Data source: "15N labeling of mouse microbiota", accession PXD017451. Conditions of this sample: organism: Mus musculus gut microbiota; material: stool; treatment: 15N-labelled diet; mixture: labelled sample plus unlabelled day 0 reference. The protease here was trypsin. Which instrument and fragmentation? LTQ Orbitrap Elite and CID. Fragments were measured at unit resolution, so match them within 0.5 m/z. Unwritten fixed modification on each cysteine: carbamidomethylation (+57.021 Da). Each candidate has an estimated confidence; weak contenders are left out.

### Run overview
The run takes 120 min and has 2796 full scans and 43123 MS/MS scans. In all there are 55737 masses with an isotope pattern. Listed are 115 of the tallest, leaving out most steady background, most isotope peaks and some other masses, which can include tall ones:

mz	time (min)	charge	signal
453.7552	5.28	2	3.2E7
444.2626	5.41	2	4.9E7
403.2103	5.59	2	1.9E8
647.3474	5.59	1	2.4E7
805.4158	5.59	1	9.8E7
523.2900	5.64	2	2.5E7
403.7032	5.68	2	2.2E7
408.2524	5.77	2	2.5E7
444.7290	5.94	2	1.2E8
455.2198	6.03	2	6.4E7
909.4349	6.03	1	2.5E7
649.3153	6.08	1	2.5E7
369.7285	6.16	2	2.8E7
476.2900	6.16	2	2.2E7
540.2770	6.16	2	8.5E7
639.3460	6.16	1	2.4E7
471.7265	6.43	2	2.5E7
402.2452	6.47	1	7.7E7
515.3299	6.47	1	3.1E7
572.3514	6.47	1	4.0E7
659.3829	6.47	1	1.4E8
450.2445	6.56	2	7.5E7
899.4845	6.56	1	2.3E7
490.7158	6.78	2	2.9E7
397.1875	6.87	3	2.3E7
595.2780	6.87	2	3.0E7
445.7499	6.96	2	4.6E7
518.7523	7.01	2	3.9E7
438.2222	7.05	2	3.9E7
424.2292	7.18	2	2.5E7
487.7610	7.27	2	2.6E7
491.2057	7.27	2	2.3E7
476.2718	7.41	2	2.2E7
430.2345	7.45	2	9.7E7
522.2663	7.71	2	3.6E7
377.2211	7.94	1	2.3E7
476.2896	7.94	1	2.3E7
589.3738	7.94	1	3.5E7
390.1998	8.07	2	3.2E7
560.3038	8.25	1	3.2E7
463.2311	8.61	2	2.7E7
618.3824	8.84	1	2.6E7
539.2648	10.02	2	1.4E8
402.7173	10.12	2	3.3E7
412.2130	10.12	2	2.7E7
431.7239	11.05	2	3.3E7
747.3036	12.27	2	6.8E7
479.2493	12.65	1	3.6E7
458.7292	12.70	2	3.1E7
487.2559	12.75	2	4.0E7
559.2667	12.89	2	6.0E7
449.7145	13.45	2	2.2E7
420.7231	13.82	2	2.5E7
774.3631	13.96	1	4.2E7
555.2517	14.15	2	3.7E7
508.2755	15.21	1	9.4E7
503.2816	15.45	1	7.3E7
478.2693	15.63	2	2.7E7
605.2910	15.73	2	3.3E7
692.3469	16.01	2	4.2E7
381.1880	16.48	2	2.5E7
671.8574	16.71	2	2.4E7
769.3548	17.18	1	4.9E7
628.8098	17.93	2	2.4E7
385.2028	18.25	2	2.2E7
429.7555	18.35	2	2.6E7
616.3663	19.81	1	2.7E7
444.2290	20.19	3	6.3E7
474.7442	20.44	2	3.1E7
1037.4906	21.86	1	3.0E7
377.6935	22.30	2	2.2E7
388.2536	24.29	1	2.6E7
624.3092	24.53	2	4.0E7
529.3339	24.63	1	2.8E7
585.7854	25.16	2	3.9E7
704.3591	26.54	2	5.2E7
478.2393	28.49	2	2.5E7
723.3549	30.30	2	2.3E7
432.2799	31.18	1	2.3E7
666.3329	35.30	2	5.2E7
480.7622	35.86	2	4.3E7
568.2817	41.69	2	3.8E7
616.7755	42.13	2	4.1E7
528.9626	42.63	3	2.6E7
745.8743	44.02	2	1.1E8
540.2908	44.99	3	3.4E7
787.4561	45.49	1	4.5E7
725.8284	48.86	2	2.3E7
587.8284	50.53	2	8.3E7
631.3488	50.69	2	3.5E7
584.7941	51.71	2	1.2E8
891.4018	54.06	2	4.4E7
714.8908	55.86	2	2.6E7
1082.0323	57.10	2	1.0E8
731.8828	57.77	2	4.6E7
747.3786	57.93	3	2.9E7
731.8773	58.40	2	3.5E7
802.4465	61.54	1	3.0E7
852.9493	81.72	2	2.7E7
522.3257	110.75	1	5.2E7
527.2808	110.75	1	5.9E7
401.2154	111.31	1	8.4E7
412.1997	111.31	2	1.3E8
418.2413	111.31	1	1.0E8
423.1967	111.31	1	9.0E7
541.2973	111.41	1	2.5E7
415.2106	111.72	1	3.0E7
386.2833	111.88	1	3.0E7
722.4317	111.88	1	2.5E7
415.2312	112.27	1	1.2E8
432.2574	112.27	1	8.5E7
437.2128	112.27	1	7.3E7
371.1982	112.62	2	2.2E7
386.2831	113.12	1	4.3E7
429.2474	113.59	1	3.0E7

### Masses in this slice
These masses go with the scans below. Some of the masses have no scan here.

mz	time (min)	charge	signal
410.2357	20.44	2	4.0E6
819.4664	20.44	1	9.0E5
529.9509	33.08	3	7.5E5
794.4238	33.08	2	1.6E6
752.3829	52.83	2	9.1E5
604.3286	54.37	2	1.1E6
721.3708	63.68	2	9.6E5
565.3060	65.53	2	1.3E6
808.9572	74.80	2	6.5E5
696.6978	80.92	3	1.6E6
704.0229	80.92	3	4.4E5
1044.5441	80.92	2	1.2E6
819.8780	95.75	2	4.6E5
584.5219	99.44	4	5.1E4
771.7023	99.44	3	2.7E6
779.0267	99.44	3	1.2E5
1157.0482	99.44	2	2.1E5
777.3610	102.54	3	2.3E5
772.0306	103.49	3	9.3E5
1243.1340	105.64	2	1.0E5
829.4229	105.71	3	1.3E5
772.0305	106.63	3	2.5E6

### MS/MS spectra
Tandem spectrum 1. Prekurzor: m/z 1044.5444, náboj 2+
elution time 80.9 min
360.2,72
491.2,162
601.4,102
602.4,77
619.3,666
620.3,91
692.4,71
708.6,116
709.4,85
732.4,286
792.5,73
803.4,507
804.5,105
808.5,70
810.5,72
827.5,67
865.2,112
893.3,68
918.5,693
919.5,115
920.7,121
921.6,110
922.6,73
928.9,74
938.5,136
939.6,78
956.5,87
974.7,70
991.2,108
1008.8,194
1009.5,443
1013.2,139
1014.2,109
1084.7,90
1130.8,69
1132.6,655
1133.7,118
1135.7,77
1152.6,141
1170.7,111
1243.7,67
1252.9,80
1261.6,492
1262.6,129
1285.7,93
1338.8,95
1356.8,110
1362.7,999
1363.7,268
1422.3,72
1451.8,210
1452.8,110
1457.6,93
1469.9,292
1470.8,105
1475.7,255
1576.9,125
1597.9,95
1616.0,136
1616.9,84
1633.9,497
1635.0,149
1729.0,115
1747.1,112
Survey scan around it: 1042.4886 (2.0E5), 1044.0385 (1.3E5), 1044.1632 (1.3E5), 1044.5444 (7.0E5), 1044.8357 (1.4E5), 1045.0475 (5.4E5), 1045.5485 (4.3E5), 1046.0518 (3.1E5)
Leading candidate: VNQIGTLTETLDAIQMANR
Confidence: very strong, 99%
Peak identities:
m/z 360.2: y3
m/z 491.2: y4
m/z 601.4: y5-H2O
m/z 619.3: y5
m/z 620.3: y5 M+1
m/z 708.6: b7-H2O
m/z 732.4: y6
m/z 803.4: y7
m/z 804.5: y7 M+1
m/z 808.5: y15-H2O^2
m/z 810.5: b8-NH3
m/z 827.5: b8
m/z 918.5: y8
m/z 919.5: y8 M+1
m/z 938.5: b9-H2O or y17^2
m/z 956.5: b9
m/z 1132.6: y10
m/z 1133.7: y10 M+1
m/z 1152.6: b11-H2O
m/z 1170.7: b11
m/z 1243.7: y11-H2O
m/z 1261.6: y11
m/z 1262.6: y11 M+1
m/z 1285.7: b12
m/z 1338.8: b13-H2O
m/z 1356.8: b13
m/z 1362.7: y12
m/z 1363.7: y12 M+1
m/z 1451.8: b14-H2O
m/z 1469.9: b14
m/z 1470.8: b14 M+1
m/z 1475.7: y13
m/z 1576.9: y14
m/z 1597.9: b15
m/z 1633.9: y15
m/z 1635.0: y15 M+1
m/z 1729.0: b16
m/z 1747.1: y16

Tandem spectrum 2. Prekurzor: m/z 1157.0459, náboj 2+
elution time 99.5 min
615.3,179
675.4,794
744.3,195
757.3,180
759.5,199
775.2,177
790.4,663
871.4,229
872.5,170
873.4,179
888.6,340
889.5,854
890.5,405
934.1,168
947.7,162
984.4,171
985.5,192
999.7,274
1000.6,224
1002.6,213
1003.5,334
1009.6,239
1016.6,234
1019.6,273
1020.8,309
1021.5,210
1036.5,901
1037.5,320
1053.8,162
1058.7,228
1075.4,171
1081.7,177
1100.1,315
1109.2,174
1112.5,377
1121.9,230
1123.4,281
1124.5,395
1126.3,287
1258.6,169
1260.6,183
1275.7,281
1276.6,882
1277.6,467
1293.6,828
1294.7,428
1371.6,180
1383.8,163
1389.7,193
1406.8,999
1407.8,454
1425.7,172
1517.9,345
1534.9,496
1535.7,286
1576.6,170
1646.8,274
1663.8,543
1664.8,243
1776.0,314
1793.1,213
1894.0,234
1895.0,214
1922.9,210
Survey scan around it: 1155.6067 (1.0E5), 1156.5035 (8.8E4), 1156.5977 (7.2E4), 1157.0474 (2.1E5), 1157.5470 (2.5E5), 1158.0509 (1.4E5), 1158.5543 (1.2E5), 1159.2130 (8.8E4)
Leading candidate: NGTFTEEQIQEFVDHFIMK
Confidence: very strong, 99%
Peak identities:
m/z 675.4: y5
m/z 790.4: y6
m/z 888.6: b15^2
m/z 889.5: y7
m/z 890.5: y7 M+1
m/z 947.7: y15^2
m/z 1019.6: y8-NH3
m/z 1036.5: y8
m/z 1037.5: y8 M+1
m/z 1100.1: y18^2
m/z 1260.6: b11-NH3
m/z 1275.7: y10-H2O
m/z 1293.6: y10
m/z 1294.7: y10 M+1
m/z 1389.7: y11-NH3
m/z 1406.8: y11
m/z 1407.8: y11 M+1
m/z 1534.9: y12
m/z 1535.7: y12 M+1
m/z 1646.8: y13-NH3
m/z 1663.8: y13
m/z 1664.8: y13 M+1
m/z 1894.0: y15
m/z 1895.0: y15 M+1
m/z 1922.9: b16

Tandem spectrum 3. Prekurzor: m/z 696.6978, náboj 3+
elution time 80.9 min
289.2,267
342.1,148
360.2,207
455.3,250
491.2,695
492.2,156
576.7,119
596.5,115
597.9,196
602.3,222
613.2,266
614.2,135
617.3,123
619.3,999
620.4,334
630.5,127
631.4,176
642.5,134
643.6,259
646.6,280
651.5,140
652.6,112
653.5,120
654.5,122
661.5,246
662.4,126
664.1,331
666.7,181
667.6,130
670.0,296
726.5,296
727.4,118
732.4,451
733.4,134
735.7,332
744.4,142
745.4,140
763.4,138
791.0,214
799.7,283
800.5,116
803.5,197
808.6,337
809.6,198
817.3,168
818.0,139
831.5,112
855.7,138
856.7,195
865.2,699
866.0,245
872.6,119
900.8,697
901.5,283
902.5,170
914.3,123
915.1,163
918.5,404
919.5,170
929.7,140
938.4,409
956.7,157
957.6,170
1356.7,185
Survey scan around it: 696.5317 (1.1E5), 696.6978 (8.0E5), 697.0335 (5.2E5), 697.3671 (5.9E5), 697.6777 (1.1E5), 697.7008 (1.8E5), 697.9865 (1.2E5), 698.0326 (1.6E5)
Same neutral mass as scan 1, at another charge and at about the same time. The peaks in common include that scan's b9, b13, y3, y4, y5, y6, y7 and y8.
Leading candidate: VNQIGTLTETLDAIQMANR
Confidence: very strong, 99%
Peak identities:
m/z 289.2: y2
m/z 342.1: b3 or y3-H2O
m/z 360.2: y3
m/z 455.3: b4
m/z 491.2: y4
m/z 492.2: y4 M+1
m/z 602.3: y5-NH3
m/z 619.3: y5
m/z 620.4: y5 M+1
m/z 631.4: y11^2
m/z 643.6: b12^2
m/z 670.0: b13-H2O^2
m/z 726.5: b7
m/z 727.4: b7 M+1
m/z 732.4: y6
m/z 733.4: y6 M+1
m/z 735.7: b14^2
m/z 799.7: b15^2
m/z 803.5: y7
m/z 808.6: y15-H2O^2
m/z 817.3: y15^2
m/z 865.2: b16^2
m/z 900.8: b17^2
m/z 918.5: y8
m/z 919.5: y8 M+1
m/z 938.4: y17^2
m/z 956.7: b9
m/z 957.6: b18^2
m/z 1356.7: b13

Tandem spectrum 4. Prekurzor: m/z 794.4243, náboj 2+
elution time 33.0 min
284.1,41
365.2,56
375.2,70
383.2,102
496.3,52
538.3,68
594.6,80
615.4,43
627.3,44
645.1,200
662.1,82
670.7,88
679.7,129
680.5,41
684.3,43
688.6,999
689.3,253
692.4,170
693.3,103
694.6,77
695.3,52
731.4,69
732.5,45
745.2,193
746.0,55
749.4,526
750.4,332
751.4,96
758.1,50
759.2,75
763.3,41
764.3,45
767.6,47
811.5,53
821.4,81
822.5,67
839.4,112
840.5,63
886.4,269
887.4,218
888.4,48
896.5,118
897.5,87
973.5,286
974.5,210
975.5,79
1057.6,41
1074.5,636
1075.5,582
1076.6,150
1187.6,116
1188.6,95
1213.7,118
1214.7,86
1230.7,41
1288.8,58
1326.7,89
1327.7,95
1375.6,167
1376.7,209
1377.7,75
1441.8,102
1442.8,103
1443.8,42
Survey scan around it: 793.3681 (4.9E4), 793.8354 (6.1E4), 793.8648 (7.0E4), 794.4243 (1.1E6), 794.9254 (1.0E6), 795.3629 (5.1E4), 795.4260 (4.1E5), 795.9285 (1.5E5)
Leading candidate: VISTITSHGPGYLDK
Confidence: very strong, 99%
Peak identities:
m/z 375.2: y3
m/z 383.2: b4-H2O
m/z 496.3: b5-H2O
m/z 538.3: y4
m/z 594.6: y11^2
m/z 615.4: b6
m/z 645.1: y12^2
m/z 684.3: b7-H2O
m/z 688.6: y13^2
m/z 692.4: y6
m/z 731.4: y7-H2O
m/z 745.2: y14^2
m/z 749.4: y7
m/z 750.4: y7 M+1
m/z 811.5: a8
m/z 821.4: b8-H2O
m/z 839.4: b8
m/z 840.5: b8 M+1
m/z 886.4: y8
m/z 896.5: b9
m/z 897.5: b9 M+1
m/z 973.5: y9
m/z 974.5: y9 M+1
m/z 1057.6: y10-NH3
m/z 1074.5: y10
m/z 1187.6: y11
m/z 1188.6: y11 M+1
m/z 1213.7: b12
m/z 1214.7: b12 M+1
m/z 1288.8: y12
m/z 1326.7: b13
m/z 1375.6: y13
m/z 1441.8: b14
m/z 1442.8: b14 M+1

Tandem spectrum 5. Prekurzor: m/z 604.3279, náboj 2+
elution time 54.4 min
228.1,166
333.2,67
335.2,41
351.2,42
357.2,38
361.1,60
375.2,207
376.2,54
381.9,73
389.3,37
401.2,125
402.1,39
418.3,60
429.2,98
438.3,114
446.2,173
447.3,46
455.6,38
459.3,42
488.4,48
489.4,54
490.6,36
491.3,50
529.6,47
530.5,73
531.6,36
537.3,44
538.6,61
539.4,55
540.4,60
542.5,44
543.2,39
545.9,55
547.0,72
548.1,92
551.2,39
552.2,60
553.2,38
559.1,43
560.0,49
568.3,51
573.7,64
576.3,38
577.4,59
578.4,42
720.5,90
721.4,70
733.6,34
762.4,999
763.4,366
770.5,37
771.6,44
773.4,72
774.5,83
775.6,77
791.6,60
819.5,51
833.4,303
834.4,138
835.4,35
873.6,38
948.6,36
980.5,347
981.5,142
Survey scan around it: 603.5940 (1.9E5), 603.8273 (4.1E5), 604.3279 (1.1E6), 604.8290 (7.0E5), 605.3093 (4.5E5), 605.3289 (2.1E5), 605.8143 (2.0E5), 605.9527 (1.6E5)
Leading candidate: LNFAPQVSFGK
Confidence: very strong, 98%
Peak identities:
m/z 228.1: b2
m/z 351.2: y3
m/z 357.2: b3-H2O
m/z 375.2: b3
m/z 376.2: b3 M+1
m/z 418.3: a4
m/z 429.2: b4-NH3
m/z 438.3: y4
m/z 446.2: b4
m/z 447.3: b4 M+1
m/z 537.3: y5
m/z 543.2: b5
m/z 548.1: y10^2
m/z 762.4: y7
m/z 763.4: y7 M+1
m/z 770.5: b7
m/z 833.4: y8
m/z 834.4: y8 M+1
m/z 980.5: y9
m/z 981.5: y9 M+1

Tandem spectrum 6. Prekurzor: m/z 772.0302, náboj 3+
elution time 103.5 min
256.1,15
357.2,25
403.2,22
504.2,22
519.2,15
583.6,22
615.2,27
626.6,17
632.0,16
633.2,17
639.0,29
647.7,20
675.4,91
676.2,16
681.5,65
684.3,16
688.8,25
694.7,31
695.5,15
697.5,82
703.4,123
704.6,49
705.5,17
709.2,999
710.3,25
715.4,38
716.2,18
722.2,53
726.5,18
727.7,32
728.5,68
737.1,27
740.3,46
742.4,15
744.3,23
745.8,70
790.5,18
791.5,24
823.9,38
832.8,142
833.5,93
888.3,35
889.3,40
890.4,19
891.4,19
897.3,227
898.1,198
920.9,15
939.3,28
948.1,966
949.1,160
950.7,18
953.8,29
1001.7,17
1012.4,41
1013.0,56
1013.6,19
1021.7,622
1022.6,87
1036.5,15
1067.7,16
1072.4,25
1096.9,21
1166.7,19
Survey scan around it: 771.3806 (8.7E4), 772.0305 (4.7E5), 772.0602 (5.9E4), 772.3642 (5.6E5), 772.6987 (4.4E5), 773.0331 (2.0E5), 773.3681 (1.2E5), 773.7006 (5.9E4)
Leading candidate: NGTFTEEQIQ[Deamidated]EFVDHFIMK
Confidence: moderate, 70%
Close rivals: other (very weak, 30%)
Peak identities:
m/z 403.2: b4-NH3
m/z 504.2: b5-NH3
m/z 583.6: y9^2
m/z 675.4: y5
m/z 676.2: y5 M+1
m/z 709.2: y17-H2O^3
m/z 832.8: y13^2
m/z 897.3: y14^2
m/z 948.1: y15^2
m/z 1021.7: y16^2

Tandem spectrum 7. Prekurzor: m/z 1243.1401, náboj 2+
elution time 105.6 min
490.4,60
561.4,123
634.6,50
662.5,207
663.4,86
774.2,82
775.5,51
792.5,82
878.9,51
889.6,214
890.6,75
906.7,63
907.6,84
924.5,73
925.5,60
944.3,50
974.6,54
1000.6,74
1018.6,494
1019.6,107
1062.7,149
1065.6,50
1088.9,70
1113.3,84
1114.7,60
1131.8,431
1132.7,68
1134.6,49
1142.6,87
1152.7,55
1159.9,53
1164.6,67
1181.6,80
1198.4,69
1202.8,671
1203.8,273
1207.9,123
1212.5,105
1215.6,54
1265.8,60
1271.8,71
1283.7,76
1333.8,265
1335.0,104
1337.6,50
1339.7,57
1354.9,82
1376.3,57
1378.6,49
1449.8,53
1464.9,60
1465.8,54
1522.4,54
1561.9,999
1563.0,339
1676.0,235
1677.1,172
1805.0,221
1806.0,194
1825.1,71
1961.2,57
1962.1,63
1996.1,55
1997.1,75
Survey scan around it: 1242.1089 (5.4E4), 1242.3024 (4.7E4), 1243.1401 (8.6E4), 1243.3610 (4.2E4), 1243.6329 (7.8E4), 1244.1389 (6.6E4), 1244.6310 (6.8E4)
Leading candidate: LFTYGVENPMMAIENLTATTLR
Confidence: strong, 90%
Peak identities:
m/z 490.4: y4
m/z 561.4: y5
m/z 662.5: y6
m/z 775.5: y7
m/z 792.5: b7-H2O
m/z 889.6: y8
m/z 890.6: y8 M+1
m/z 906.7: b8-H2O
m/z 907.6: b8-NH3
m/z 924.5: b8
m/z 1000.6: y9-H2O
m/z 1018.6: y9
m/z 1019.6: y9 M+1
m/z 1062.7: y19^2
m/z 1113.3: y20^2
m/z 1114.7: y10-NH3
m/z 1131.8: y10
m/z 1132.7: y10 M+1
m/z 1134.6: b10-H2O
m/z 1152.7: b10
m/z 1202.8: y11
m/z 1203.8: y11 M+1
m/z 1265.8: b11-H2O
m/z 1283.7: b11
m/z 1333.8: y12
m/z 1335.0: y12 M+1
m/z 1337.6: b12-NH3
m/z 1449.8: b13-H2O
m/z 1464.9: y13
m/z 1465.8: y13 M+1
m/z 1561.9: y14
m/z 1563.0: y14 M+1
m/z 1676.0: y15
m/z 1677.1: y15 M+1
m/z 1805.0: y16
m/z 1806.0: y16 M+1
m/z 1996.1: b18
m/z 1997.1: b18 M+1

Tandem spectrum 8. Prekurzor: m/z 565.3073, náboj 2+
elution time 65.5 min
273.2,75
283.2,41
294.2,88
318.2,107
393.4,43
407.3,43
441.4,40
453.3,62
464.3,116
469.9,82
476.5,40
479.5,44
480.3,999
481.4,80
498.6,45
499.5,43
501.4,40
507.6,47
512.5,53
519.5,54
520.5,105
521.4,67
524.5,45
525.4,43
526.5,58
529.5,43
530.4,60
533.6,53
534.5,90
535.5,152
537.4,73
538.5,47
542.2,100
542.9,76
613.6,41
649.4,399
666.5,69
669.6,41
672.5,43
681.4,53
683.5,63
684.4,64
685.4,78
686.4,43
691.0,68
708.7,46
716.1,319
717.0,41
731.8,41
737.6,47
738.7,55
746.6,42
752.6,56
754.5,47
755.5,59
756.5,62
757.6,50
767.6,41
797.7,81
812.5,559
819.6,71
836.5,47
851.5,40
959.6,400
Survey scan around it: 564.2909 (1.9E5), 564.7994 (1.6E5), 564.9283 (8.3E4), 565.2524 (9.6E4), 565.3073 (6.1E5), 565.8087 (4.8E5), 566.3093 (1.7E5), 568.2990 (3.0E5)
Leading candidate: GLFYNAGLFK
Confidence: very strong, 99%
Peak identities:
m/z 294.2: y2
m/z 318.2: b3
m/z 407.3: y3
m/z 453.3: a4
m/z 464.3: y4
m/z 480.3: y8^2
m/z 535.5: y5
m/z 649.4: y6
m/z 666.5: b6
m/z 812.5: y7
m/z 819.6: b8-NH3
m/z 836.5: b8
m/z 959.6: y8

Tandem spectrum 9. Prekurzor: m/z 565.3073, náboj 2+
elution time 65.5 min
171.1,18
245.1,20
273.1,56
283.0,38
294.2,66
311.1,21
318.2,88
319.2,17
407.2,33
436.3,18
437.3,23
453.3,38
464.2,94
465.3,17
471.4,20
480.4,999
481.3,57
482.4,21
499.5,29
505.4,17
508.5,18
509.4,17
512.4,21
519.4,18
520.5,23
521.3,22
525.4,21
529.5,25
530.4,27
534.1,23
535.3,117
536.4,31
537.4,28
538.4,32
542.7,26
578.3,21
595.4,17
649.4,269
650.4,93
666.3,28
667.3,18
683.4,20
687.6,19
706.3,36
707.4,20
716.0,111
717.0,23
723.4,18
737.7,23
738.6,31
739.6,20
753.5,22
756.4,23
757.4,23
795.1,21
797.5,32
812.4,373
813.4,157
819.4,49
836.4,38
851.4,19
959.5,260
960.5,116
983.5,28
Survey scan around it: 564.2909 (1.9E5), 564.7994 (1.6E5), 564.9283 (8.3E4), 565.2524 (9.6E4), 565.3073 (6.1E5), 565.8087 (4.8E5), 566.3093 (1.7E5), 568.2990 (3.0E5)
Same precursor as scan 8 and at about the same time. Recurring here: scan 8's y2, y3, y4, y5, y6, y7, y8 and y8^2.
Leading candidate: GLFYNAGLFK
Confidence: very strong, 99%
Peak identities:
m/z 171.1: b2
m/z 294.2: y2
m/z 318.2: b3
m/z 407.2: y3
m/z 453.3: a4
m/z 464.2: y4
m/z 465.3: y4 M+1
m/z 480.4: y8^2
m/z 535.3: y5
m/z 536.4: y5 M+1
m/z 578.3: b5-NH3
m/z 649.4: y6
m/z 650.4: y6 M+1
m/z 666.3: b6
m/z 706.3: b7-NH3
m/z 707.4: b7-NH3 M+1
m/z 812.4: y7
m/z 813.4: y7 M+1
m/z 819.4: b8-NH3
m/z 836.4: b8
m/z 959.5: y8
m/z 960.5: y8 M+1
m/z 983.5: b9

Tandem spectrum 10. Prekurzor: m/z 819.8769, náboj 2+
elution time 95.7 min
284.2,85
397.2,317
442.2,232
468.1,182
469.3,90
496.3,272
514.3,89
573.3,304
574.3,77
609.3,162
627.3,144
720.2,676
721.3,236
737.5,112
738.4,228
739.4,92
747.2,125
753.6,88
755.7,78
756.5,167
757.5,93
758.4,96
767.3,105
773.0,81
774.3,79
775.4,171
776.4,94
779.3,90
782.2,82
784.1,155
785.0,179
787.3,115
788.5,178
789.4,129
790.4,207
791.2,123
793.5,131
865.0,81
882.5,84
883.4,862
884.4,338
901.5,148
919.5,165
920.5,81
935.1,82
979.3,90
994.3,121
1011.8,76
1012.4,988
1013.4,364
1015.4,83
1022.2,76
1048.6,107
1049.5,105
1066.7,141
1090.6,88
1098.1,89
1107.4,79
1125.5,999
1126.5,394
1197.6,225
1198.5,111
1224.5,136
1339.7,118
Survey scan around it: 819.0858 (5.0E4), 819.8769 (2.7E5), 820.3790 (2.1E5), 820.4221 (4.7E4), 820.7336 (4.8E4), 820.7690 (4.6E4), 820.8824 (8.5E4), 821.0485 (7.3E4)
Leading candidate: EGLDVLEYFMSAHGA
Confidence: very strong, 99%
Peak identities:
m/z 284.2: y3
m/z 397.2: b4-H2O
m/z 442.2: y5
m/z 496.3: b5-H2O
m/z 514.3: b5
m/z 573.3: y6
m/z 574.3: y6 M+1
m/z 609.3: b6-H2O
m/z 627.3: b6
m/z 720.2: y7
m/z 721.3: y7 M+1
m/z 738.4: b7-H2O
m/z 739.4: b7-H2O M+1
m/z 755.7: y14^2
m/z 756.5: b7
m/z 757.5: b7 M+1
m/z 883.4: y8
m/z 884.4: y8 M+1
m/z 901.5: b8-H2O
m/z 919.5: b8
m/z 920.5: b8 M+1
m/z 1012.4: y9
m/z 1013.4: y9 M+1
m/z 1107.4: y10-H2O
m/z 1125.5: y10
m/z 1126.5: y10 M+1
m/z 1197.6: b10
m/z 1198.5: b10 M+1
m/z 1224.5: y11
m/z 1339.7: y12

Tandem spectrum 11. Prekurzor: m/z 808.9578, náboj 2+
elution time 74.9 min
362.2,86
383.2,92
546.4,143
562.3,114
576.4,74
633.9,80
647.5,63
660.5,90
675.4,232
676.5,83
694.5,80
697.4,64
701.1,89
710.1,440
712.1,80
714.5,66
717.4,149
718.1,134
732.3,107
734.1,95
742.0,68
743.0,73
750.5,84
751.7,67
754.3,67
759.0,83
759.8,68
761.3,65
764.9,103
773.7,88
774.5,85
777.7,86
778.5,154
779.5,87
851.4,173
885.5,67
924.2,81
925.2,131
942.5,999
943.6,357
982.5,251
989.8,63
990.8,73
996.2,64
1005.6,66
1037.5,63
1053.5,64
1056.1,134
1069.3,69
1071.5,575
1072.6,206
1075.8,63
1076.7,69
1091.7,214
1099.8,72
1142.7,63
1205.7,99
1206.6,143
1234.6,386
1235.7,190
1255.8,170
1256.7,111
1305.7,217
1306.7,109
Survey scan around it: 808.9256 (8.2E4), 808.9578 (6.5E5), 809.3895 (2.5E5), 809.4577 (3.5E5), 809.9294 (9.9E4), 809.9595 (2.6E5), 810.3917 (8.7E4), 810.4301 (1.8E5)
Leading candidate: VVIAYEPLWAIGTGK
Confidence: very strong, 99%
Peak identities:
m/z 362.2: y4
m/z 383.2: b4
m/z 546.4: y6 or b5
m/z 647.5: a6
m/z 675.4: b6
m/z 676.5: b6 M+1
m/z 710.1: y13^2
m/z 714.5: y7-H2O
m/z 732.3: y7
m/z 754.3: b7-H2O
m/z 885.5: b8
m/z 942.5: y9
m/z 943.6: y9 M+1
m/z 1071.5: y10
m/z 1072.6: y10 M+1
m/z 1142.7: b10
m/z 1234.6: y11
m/z 1235.7: y11 M+1
m/z 1255.8: b11
m/z 1256.7: b11 M+1
m/z 1305.7: y12
m/z 1306.7: y12 M+1

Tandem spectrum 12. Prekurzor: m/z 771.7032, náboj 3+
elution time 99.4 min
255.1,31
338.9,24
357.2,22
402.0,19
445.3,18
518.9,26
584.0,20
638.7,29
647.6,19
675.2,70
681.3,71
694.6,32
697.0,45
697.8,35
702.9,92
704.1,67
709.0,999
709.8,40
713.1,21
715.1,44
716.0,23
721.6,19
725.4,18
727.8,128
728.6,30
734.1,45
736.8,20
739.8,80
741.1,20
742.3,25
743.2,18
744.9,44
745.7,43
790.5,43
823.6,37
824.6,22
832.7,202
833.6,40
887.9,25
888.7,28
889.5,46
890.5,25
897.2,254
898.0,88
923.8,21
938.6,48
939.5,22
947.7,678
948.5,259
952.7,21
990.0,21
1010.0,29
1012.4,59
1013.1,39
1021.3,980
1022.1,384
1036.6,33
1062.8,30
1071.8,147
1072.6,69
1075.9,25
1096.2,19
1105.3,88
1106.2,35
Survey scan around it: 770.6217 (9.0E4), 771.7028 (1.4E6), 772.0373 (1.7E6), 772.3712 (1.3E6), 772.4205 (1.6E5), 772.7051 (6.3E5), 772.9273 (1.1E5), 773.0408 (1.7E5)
The same neutral mass as scan 2, at another charge and at about the same time. The peaks in common include scan 2's y6, y7, y8 and y15^2.
Leading candidate: NGTFTEEQIQEFVDHFIMK
Confidence: very strong, 99%
Peak identities:
m/z 709.0: y17-H2O^3
m/z 727.8: y18-H2O^3
m/z 790.5: y6
m/z 832.7: y13^2
m/z 889.5: y7
m/z 897.2: y14^2
m/z 947.7: y15^2
m/z 1021.3: y16^2
m/z 1036.6: y8
m/z 1071.8: y17^2

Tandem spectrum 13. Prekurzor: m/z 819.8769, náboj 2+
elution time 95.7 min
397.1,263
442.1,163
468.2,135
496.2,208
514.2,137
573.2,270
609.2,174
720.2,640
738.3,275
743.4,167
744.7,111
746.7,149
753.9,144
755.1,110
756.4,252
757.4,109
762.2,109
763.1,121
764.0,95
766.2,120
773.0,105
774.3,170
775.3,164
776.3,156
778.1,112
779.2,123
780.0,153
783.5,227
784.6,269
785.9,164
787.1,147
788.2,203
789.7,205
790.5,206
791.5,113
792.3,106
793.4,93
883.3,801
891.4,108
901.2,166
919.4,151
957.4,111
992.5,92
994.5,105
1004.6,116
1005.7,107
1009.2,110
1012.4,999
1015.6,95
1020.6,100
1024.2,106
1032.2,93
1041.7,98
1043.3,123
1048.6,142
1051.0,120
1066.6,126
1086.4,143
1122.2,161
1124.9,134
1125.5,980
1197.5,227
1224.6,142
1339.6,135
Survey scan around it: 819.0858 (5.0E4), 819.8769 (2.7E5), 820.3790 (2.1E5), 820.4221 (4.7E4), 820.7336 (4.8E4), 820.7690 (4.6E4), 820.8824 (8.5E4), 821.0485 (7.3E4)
Same precursor as scan 10 and at about the same time. Recurring here: that scan's b10, y6, y7, y8, y9, y10, y11 and y12.
Leading candidate: EGLDVLEYFMSAHGA
Confidence: very strong, 99%
Peak identities:
m/z 397.1: b4-H2O
m/z 442.1: y5 or y8^2
m/z 496.2: b5-H2O
m/z 514.2: b5
m/z 573.2: y6
m/z 720.2: y7
m/z 738.3: b7-H2O
m/z 756.4: b7
m/z 757.4: b7 M+1
m/z 883.3: y8
m/z 919.4: b8
m/z 1012.4: y9
m/z 1066.6: b9
m/z 1125.5: y10
m/z 1197.5: b10
m/z 1224.6: y11
m/z 1339.6: y12

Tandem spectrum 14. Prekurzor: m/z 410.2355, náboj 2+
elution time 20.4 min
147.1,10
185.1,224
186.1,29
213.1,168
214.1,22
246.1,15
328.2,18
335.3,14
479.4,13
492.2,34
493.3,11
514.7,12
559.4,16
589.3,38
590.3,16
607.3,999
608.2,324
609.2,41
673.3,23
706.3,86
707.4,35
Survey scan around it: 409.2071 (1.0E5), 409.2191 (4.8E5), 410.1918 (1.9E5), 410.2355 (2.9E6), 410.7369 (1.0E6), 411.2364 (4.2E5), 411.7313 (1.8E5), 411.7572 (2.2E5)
Leading candidate: LVDTMIK
Confidence: very strong, 99%
Peak identities:
m/z 147.1: y1
m/z 185.1: a2
m/z 213.1: b2
m/z 492.2: y4
m/z 493.3: y4 M+1
m/z 589.3: y5-H2O
m/z 607.3: y5
m/z 608.2: y5 M+1
m/z 673.3: b6
m/z 706.3: y6
m/z 707.4: y6 M+1

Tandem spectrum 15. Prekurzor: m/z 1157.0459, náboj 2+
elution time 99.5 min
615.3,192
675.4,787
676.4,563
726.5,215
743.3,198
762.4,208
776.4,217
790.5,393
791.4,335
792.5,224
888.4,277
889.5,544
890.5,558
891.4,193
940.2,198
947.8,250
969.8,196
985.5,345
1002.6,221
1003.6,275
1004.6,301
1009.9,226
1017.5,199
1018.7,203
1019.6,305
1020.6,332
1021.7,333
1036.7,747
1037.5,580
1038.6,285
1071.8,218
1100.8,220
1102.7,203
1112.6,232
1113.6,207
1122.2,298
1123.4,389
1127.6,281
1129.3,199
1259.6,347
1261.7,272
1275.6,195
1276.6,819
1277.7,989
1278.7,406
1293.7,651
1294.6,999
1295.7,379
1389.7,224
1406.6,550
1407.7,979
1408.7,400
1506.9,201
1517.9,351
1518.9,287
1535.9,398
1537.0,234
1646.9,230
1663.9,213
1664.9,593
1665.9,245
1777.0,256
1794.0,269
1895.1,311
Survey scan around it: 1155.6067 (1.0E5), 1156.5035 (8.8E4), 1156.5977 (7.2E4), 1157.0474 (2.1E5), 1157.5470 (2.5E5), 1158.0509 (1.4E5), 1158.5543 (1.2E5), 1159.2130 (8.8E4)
The same precursor as scan 2 and at about the same time. Shared peaks include scan 2's y5, y6, y8, y10, y11, y13 and y15^2.
Leading candidate: NGTFTEEQIQEFVDHFIMK
Confidence: very strong, 99%
Peak identities:
m/z 675.4: y5
m/z 762.4: b7-NH3
m/z 790.5: y6
m/z 889.5: y7 or b8-H2O
m/z 890.5: b8-NH3
m/z 891.4: b8-NH3 M+1
m/z 947.8: y15^2
m/z 1002.6: b9-H2O
m/z 1003.6: b9-NH3
m/z 1018.7: b17^2 or y8-H2O
m/z 1020.6: b9
m/z 1036.7: y8
m/z 1037.5: y8 M+1
m/z 1071.8: y17^2
m/z 1259.6: b11-H2O
m/z 1275.6: y10-H2O
m/z 1277.7: b11
m/z 1278.7: b11 M+1
m/z 1293.7: y10
m/z 1389.7: y11-NH3
m/z 1406.6: y11
m/z 1646.9: y13-NH3
m/z 1663.9: y13

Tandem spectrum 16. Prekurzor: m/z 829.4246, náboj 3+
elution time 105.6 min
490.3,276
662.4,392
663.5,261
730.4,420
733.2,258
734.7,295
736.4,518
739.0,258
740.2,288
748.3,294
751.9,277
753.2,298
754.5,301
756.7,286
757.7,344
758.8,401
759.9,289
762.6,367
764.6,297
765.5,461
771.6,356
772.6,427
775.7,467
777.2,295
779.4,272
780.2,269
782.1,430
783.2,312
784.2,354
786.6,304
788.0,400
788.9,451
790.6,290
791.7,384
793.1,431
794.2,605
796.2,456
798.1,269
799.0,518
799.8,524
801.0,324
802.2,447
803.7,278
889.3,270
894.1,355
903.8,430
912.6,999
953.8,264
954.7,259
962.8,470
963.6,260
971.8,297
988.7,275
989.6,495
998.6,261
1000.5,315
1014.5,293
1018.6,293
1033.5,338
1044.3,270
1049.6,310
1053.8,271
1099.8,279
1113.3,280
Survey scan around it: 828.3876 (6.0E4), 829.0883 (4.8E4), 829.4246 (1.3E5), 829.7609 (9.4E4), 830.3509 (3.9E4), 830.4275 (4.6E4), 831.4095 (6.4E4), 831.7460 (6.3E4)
Leading candidate: LFTYGVENPMMAIENLTATTLR isolated at M+1
Confidence: strong, 90%
Peak identities:
m/z 490.3: y4
m/z 662.4: y6
m/z 733.2: y13^2
m/z 734.7: b13^2
m/z 775.7: y7
m/z 799.0: b14^2
m/z 889.3: y8
m/z 912.6: b16^2
m/z 962.8: b17^2
m/z 998.6: b18^2
m/z 1018.6: y9
m/z 1099.8: b20^2
m/z 1113.3: y20^2

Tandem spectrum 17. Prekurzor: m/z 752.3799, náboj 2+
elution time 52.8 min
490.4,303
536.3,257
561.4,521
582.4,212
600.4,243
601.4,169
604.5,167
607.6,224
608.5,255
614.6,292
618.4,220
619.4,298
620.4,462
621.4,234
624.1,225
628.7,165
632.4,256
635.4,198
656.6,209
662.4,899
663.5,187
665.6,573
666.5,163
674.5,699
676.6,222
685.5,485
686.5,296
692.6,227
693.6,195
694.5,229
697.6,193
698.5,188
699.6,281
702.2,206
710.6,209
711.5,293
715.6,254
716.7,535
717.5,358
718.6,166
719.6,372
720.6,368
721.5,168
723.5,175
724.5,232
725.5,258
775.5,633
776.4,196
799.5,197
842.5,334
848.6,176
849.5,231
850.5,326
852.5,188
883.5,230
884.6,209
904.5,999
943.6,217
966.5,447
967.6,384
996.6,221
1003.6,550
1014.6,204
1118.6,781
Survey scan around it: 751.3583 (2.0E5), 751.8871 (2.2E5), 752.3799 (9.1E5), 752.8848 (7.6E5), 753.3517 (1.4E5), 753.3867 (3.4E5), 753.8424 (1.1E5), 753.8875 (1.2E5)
Leading candidate: GVTQDVELTADDLK
Confidence: very strong, 99%
Peak identities:
m/z 490.4: y4
m/z 561.4: y5
m/z 582.4: b6-H2O
m/z 600.4: b6
m/z 624.1: y11^2
m/z 662.4: y6
m/z 663.5: y6 M+1
m/z 674.5: y12^2
m/z 775.5: y7
m/z 776.4: y7 M+1
m/z 842.5: b8
m/z 904.5: y8
m/z 943.6: b9
m/z 996.6: b10-H2O
m/z 1003.6: y9
m/z 1014.6: b10
m/z 1118.6: y10

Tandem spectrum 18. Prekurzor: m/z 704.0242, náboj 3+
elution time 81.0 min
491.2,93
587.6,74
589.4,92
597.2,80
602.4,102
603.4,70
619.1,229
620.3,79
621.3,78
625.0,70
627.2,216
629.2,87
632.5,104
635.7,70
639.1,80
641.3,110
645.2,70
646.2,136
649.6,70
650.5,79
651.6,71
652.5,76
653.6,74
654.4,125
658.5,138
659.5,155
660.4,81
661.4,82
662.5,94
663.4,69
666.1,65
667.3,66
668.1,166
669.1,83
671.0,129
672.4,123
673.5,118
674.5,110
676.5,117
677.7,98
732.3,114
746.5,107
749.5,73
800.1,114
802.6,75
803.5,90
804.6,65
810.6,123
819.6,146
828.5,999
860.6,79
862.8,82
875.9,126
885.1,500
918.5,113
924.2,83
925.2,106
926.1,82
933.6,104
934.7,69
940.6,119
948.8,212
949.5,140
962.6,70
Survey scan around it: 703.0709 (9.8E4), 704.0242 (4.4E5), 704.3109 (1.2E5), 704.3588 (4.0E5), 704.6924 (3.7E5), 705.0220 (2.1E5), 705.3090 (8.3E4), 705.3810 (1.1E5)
Relative to scan 1, this peptide measures about 21.98 Da heavier. Recurring here: scan 1's y4, y5, y6, y7 and y8.
Leading candidate: VNQIGTLTETLDAIQMANR plus a sodium ion in place of a proton (+21.982 Da), site not determined
Confidence: strong, 90%
Peak identities:
m/z 491.2: y4
m/z 619.1: y5
m/z 620.3: y5 M+1
m/z 654.4: b12^2
m/z 732.3: y6
m/z 746.5: b14^2
m/z 749.5: y13^2
m/z 800.1: y14^2
m/z 803.5: y7
m/z 810.6: b15^2
m/z 828.5: y15^2
m/z 875.9: b16^2 or y16-H2O^2
m/z 885.1: y16^2
m/z 918.5: y8

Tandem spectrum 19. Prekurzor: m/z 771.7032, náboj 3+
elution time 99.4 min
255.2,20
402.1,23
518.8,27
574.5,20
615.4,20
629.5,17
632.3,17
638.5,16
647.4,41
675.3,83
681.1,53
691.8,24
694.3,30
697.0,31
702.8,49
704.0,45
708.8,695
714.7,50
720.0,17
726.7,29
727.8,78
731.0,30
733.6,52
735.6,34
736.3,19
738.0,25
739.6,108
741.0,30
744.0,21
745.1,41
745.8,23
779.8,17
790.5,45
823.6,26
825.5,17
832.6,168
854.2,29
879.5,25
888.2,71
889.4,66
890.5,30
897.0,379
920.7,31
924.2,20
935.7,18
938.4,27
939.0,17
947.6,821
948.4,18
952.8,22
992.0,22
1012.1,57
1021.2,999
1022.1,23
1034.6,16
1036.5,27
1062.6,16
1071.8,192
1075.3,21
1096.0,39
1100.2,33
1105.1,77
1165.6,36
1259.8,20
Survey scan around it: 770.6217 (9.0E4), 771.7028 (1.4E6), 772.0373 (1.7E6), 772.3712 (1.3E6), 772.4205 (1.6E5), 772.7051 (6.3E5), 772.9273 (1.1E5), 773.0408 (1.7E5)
The same precursor as scan 12 and at about the same time. Recurring here: scan 12's y6, y8, y13^2, y14^2, y15^2, y16^2 and y17^2.
Leading candidate: NGTFTEEQIQEFVDHFIMK
Confidence: very strong, 99%
Peak identities:
m/z 402.1: b4-H2O
m/z 518.8: y8^2
m/z 647.4: y10^2
m/z 675.3: y5
m/z 708.8: y17-H2O^3
m/z 790.5: y6
m/z 832.6: y13^2
m/z 897.0: y14^2
m/z 947.6: y15^2
m/z 1021.2: y16^2
m/z 1036.5: y8
m/z 1071.8: y17^2
m/z 1100.2: y18^2
m/z 1165.6: y9

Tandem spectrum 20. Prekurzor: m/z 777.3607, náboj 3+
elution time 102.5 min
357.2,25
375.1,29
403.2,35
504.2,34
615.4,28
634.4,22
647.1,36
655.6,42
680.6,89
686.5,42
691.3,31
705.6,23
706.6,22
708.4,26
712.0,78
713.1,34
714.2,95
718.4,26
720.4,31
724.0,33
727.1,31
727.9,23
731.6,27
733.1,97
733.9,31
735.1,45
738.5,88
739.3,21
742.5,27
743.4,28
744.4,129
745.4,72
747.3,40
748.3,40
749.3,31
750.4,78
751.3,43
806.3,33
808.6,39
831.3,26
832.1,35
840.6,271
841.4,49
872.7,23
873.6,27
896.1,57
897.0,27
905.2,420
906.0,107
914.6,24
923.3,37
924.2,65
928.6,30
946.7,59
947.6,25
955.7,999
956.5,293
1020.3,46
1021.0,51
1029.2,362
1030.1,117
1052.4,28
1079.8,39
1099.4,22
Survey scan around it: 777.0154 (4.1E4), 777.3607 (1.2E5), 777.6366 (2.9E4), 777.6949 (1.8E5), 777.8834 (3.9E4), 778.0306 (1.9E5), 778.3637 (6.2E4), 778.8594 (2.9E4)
Compared with scan 19, the neutral mass is about 16.97 Da heavier. Moved by the same mass, divided by the ion's charge: that scan's y13^2 to 840.6, y14^2 to 905.2, y15^2 to 955.7, y16^2 to 1029.2.
Leading candidate: N[Deamidated]GTFTEEQIQEFVDHFIM[Oxidation]K
Confidence: moderate, 70%
Close rivals: N[Deamidated]GTFTEEQIQEFVDH[Oxidation]FIMK (very weak, 5%); other (very weak, 25%)
The fragments leave the site open.
Peak identities (top candidate):
m/z 504.2: b5-H2O
m/z 691.3: y5
m/z 712.0: y11^2
m/z 714.2: y17-H2O^3
m/z 733.1: y18-H2O^3
m/z 806.3: y6
m/z 840.6: y13^2
m/z 905.2: y14^2
m/z 955.7: y15^2
m/z 1029.2: y16^2
m/z 1052.4: y8

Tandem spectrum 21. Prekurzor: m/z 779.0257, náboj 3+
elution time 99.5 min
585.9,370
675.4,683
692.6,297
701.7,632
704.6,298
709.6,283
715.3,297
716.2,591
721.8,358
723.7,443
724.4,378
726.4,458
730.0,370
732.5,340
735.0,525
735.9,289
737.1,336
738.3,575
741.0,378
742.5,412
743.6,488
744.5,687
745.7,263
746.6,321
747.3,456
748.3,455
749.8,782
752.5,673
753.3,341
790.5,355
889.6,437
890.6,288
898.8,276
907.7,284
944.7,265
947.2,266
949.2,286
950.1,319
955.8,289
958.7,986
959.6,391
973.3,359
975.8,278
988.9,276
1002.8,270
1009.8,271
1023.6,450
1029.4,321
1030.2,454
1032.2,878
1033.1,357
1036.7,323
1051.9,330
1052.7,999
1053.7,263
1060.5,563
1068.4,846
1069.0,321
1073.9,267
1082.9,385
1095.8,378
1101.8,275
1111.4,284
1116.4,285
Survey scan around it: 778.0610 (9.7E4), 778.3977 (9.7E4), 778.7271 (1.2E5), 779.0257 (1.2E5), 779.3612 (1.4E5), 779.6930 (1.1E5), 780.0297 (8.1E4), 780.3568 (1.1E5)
Compared with scan 12, this peptide measures about 21.97 Da heavier. Shared peaks include that scan's y6, y7 and y8. Moved by the same mass, divided by the ion's charge: that scan's y15^2 to 958.7, y16^2 to 1032.2.
Leading candidate: NGTFTEEQIQEFVDHFIMK plus a sodium ion in place of a proton (+21.982 Da), site not determined
Confidence: strong, 90%
Peak identities:
m/z 585.9: b10^2
m/z 675.4: y5
m/z 723.7: b12^2
m/z 790.5: y6
m/z 889.6: y7
m/z 890.6: y7 M+1
m/z 958.7: y15^2
m/z 1032.2: y16^2
m/z 1036.7: y8
m/z 1111.4: y18^2

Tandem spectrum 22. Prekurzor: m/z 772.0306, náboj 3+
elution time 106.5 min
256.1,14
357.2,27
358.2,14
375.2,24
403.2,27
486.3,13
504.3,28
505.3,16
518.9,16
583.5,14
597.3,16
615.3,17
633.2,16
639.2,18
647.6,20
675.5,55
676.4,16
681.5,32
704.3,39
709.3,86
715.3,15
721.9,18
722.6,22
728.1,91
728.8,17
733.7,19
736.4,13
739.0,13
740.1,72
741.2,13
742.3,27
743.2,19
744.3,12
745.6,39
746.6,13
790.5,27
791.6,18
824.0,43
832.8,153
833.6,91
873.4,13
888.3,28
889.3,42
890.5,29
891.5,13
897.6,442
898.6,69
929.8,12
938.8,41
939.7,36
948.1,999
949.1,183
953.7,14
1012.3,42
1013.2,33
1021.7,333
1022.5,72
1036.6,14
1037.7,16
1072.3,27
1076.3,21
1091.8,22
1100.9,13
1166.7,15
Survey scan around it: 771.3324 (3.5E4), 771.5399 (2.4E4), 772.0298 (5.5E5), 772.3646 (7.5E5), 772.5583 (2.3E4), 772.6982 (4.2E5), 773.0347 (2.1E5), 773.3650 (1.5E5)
Against scan 12, this peptide measures about 0.98 Da heavier. Recurring here: scan 12's y6, y13^2, y14^2, y15^2 and y16^2.
Leading candidate: NGTFTEEQIQ[Deamidated]EFVDHFIMK
Confidence: weak, 50%
Close rivals: other (weak, 50%)
Peak identities:
m/z 403.2: b4-NH3
m/z 504.3: b5-NH3
m/z 675.5: y5
m/z 676.4: y5 M+1
m/z 681.5: y16^3
m/z 709.3: y17-H2O^3
m/z 728.1: y18-H2O^3
m/z 790.5: y6
m/z 824.0: y13-H2O^2
m/z 832.8: y13^2
m/z 897.6: y14^2
m/z 948.1: y15^2
m/z 1021.7: y16^2
m/z 1072.3: y17^2

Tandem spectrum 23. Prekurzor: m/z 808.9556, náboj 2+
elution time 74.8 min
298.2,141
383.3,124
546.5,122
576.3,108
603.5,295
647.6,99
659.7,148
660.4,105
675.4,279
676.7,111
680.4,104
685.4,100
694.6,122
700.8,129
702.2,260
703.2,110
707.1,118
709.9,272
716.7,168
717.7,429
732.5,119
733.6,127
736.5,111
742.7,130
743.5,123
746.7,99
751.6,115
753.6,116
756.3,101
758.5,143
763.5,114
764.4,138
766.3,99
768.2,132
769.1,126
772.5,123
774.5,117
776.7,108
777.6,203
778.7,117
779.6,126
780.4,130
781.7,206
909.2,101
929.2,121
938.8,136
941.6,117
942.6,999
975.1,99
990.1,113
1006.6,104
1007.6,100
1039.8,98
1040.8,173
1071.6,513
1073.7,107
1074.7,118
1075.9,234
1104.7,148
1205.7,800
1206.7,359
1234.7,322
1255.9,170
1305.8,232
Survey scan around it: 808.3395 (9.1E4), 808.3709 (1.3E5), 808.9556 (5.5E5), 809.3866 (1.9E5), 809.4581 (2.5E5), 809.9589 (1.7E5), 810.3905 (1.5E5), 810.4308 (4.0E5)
The same precursor as scan 11 and at about the same time. The peaks in common include that scan's b6, b11, y7, y9, y10, y11, y12 and y13^2.
Leading candidate: VVIAYEPLWAIGTGK
Confidence: very strong, 99%
Peak identities:
m/z 383.3: b4
m/z 546.5: y6 or b5
m/z 675.4: b6
m/z 709.9: y13^2
m/z 732.5: y7
m/z 772.5: b7
m/z 942.6: y9
m/z 1071.6: y10
m/z 1234.7: y11
m/z 1255.9: b11
m/z 1305.8: y12

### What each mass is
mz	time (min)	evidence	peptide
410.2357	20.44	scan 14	LVDTMIK
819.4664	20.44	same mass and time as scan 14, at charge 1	LVDTMIK
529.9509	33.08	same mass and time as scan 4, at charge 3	VISTITSHGPGYLDK
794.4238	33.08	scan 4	VISTITSHGPGYLDK
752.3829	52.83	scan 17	GVTQDVELTADDLK
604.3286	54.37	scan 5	LNFAPQVSFGK
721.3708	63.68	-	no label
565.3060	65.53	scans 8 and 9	GLFYNAGLFK
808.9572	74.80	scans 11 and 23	VVIAYEPLWAIGTGK
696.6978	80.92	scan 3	VNQIGTLTETLDAIQMANR
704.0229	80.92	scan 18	VNQIGTLTETLDAIQMANR with a sodium ion in place of a proton (+21.982 Da); the site is not settled
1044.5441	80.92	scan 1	VNQIGTLTETLDAIQMANR
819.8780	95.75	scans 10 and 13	EGLDVLEYFMSAHGA
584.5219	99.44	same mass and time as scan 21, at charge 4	NGTFTEEQIQEFVDHFIMK with a sodium ion in place of a proton (+21.982 Da); the site is not settled
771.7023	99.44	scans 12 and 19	NGTFTEEQIQEFVDHFIMK
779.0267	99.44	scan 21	NGTFTEEQIQEFVDHFIMK with a sodium ion in place of a proton (+21.982 Da) (unlocalised)
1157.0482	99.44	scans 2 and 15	NGTFTEEQIQEFVDHFIMK
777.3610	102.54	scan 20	N[Deamidated]GTFTEEQIQEFVDHFIM[Oxidation]K (uncertain)
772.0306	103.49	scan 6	NGTFTEEQIQ[Deamidated]EFVDHFIMK (uncertain)
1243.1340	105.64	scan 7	LFTYGVENPMMAIENLTATTLR
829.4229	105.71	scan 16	LFTYGVENPMMAIENLTATTLR isolated at M+1
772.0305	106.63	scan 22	NGTFTEEQIQ[Deamidated]EFVDHFIMK (uncertain)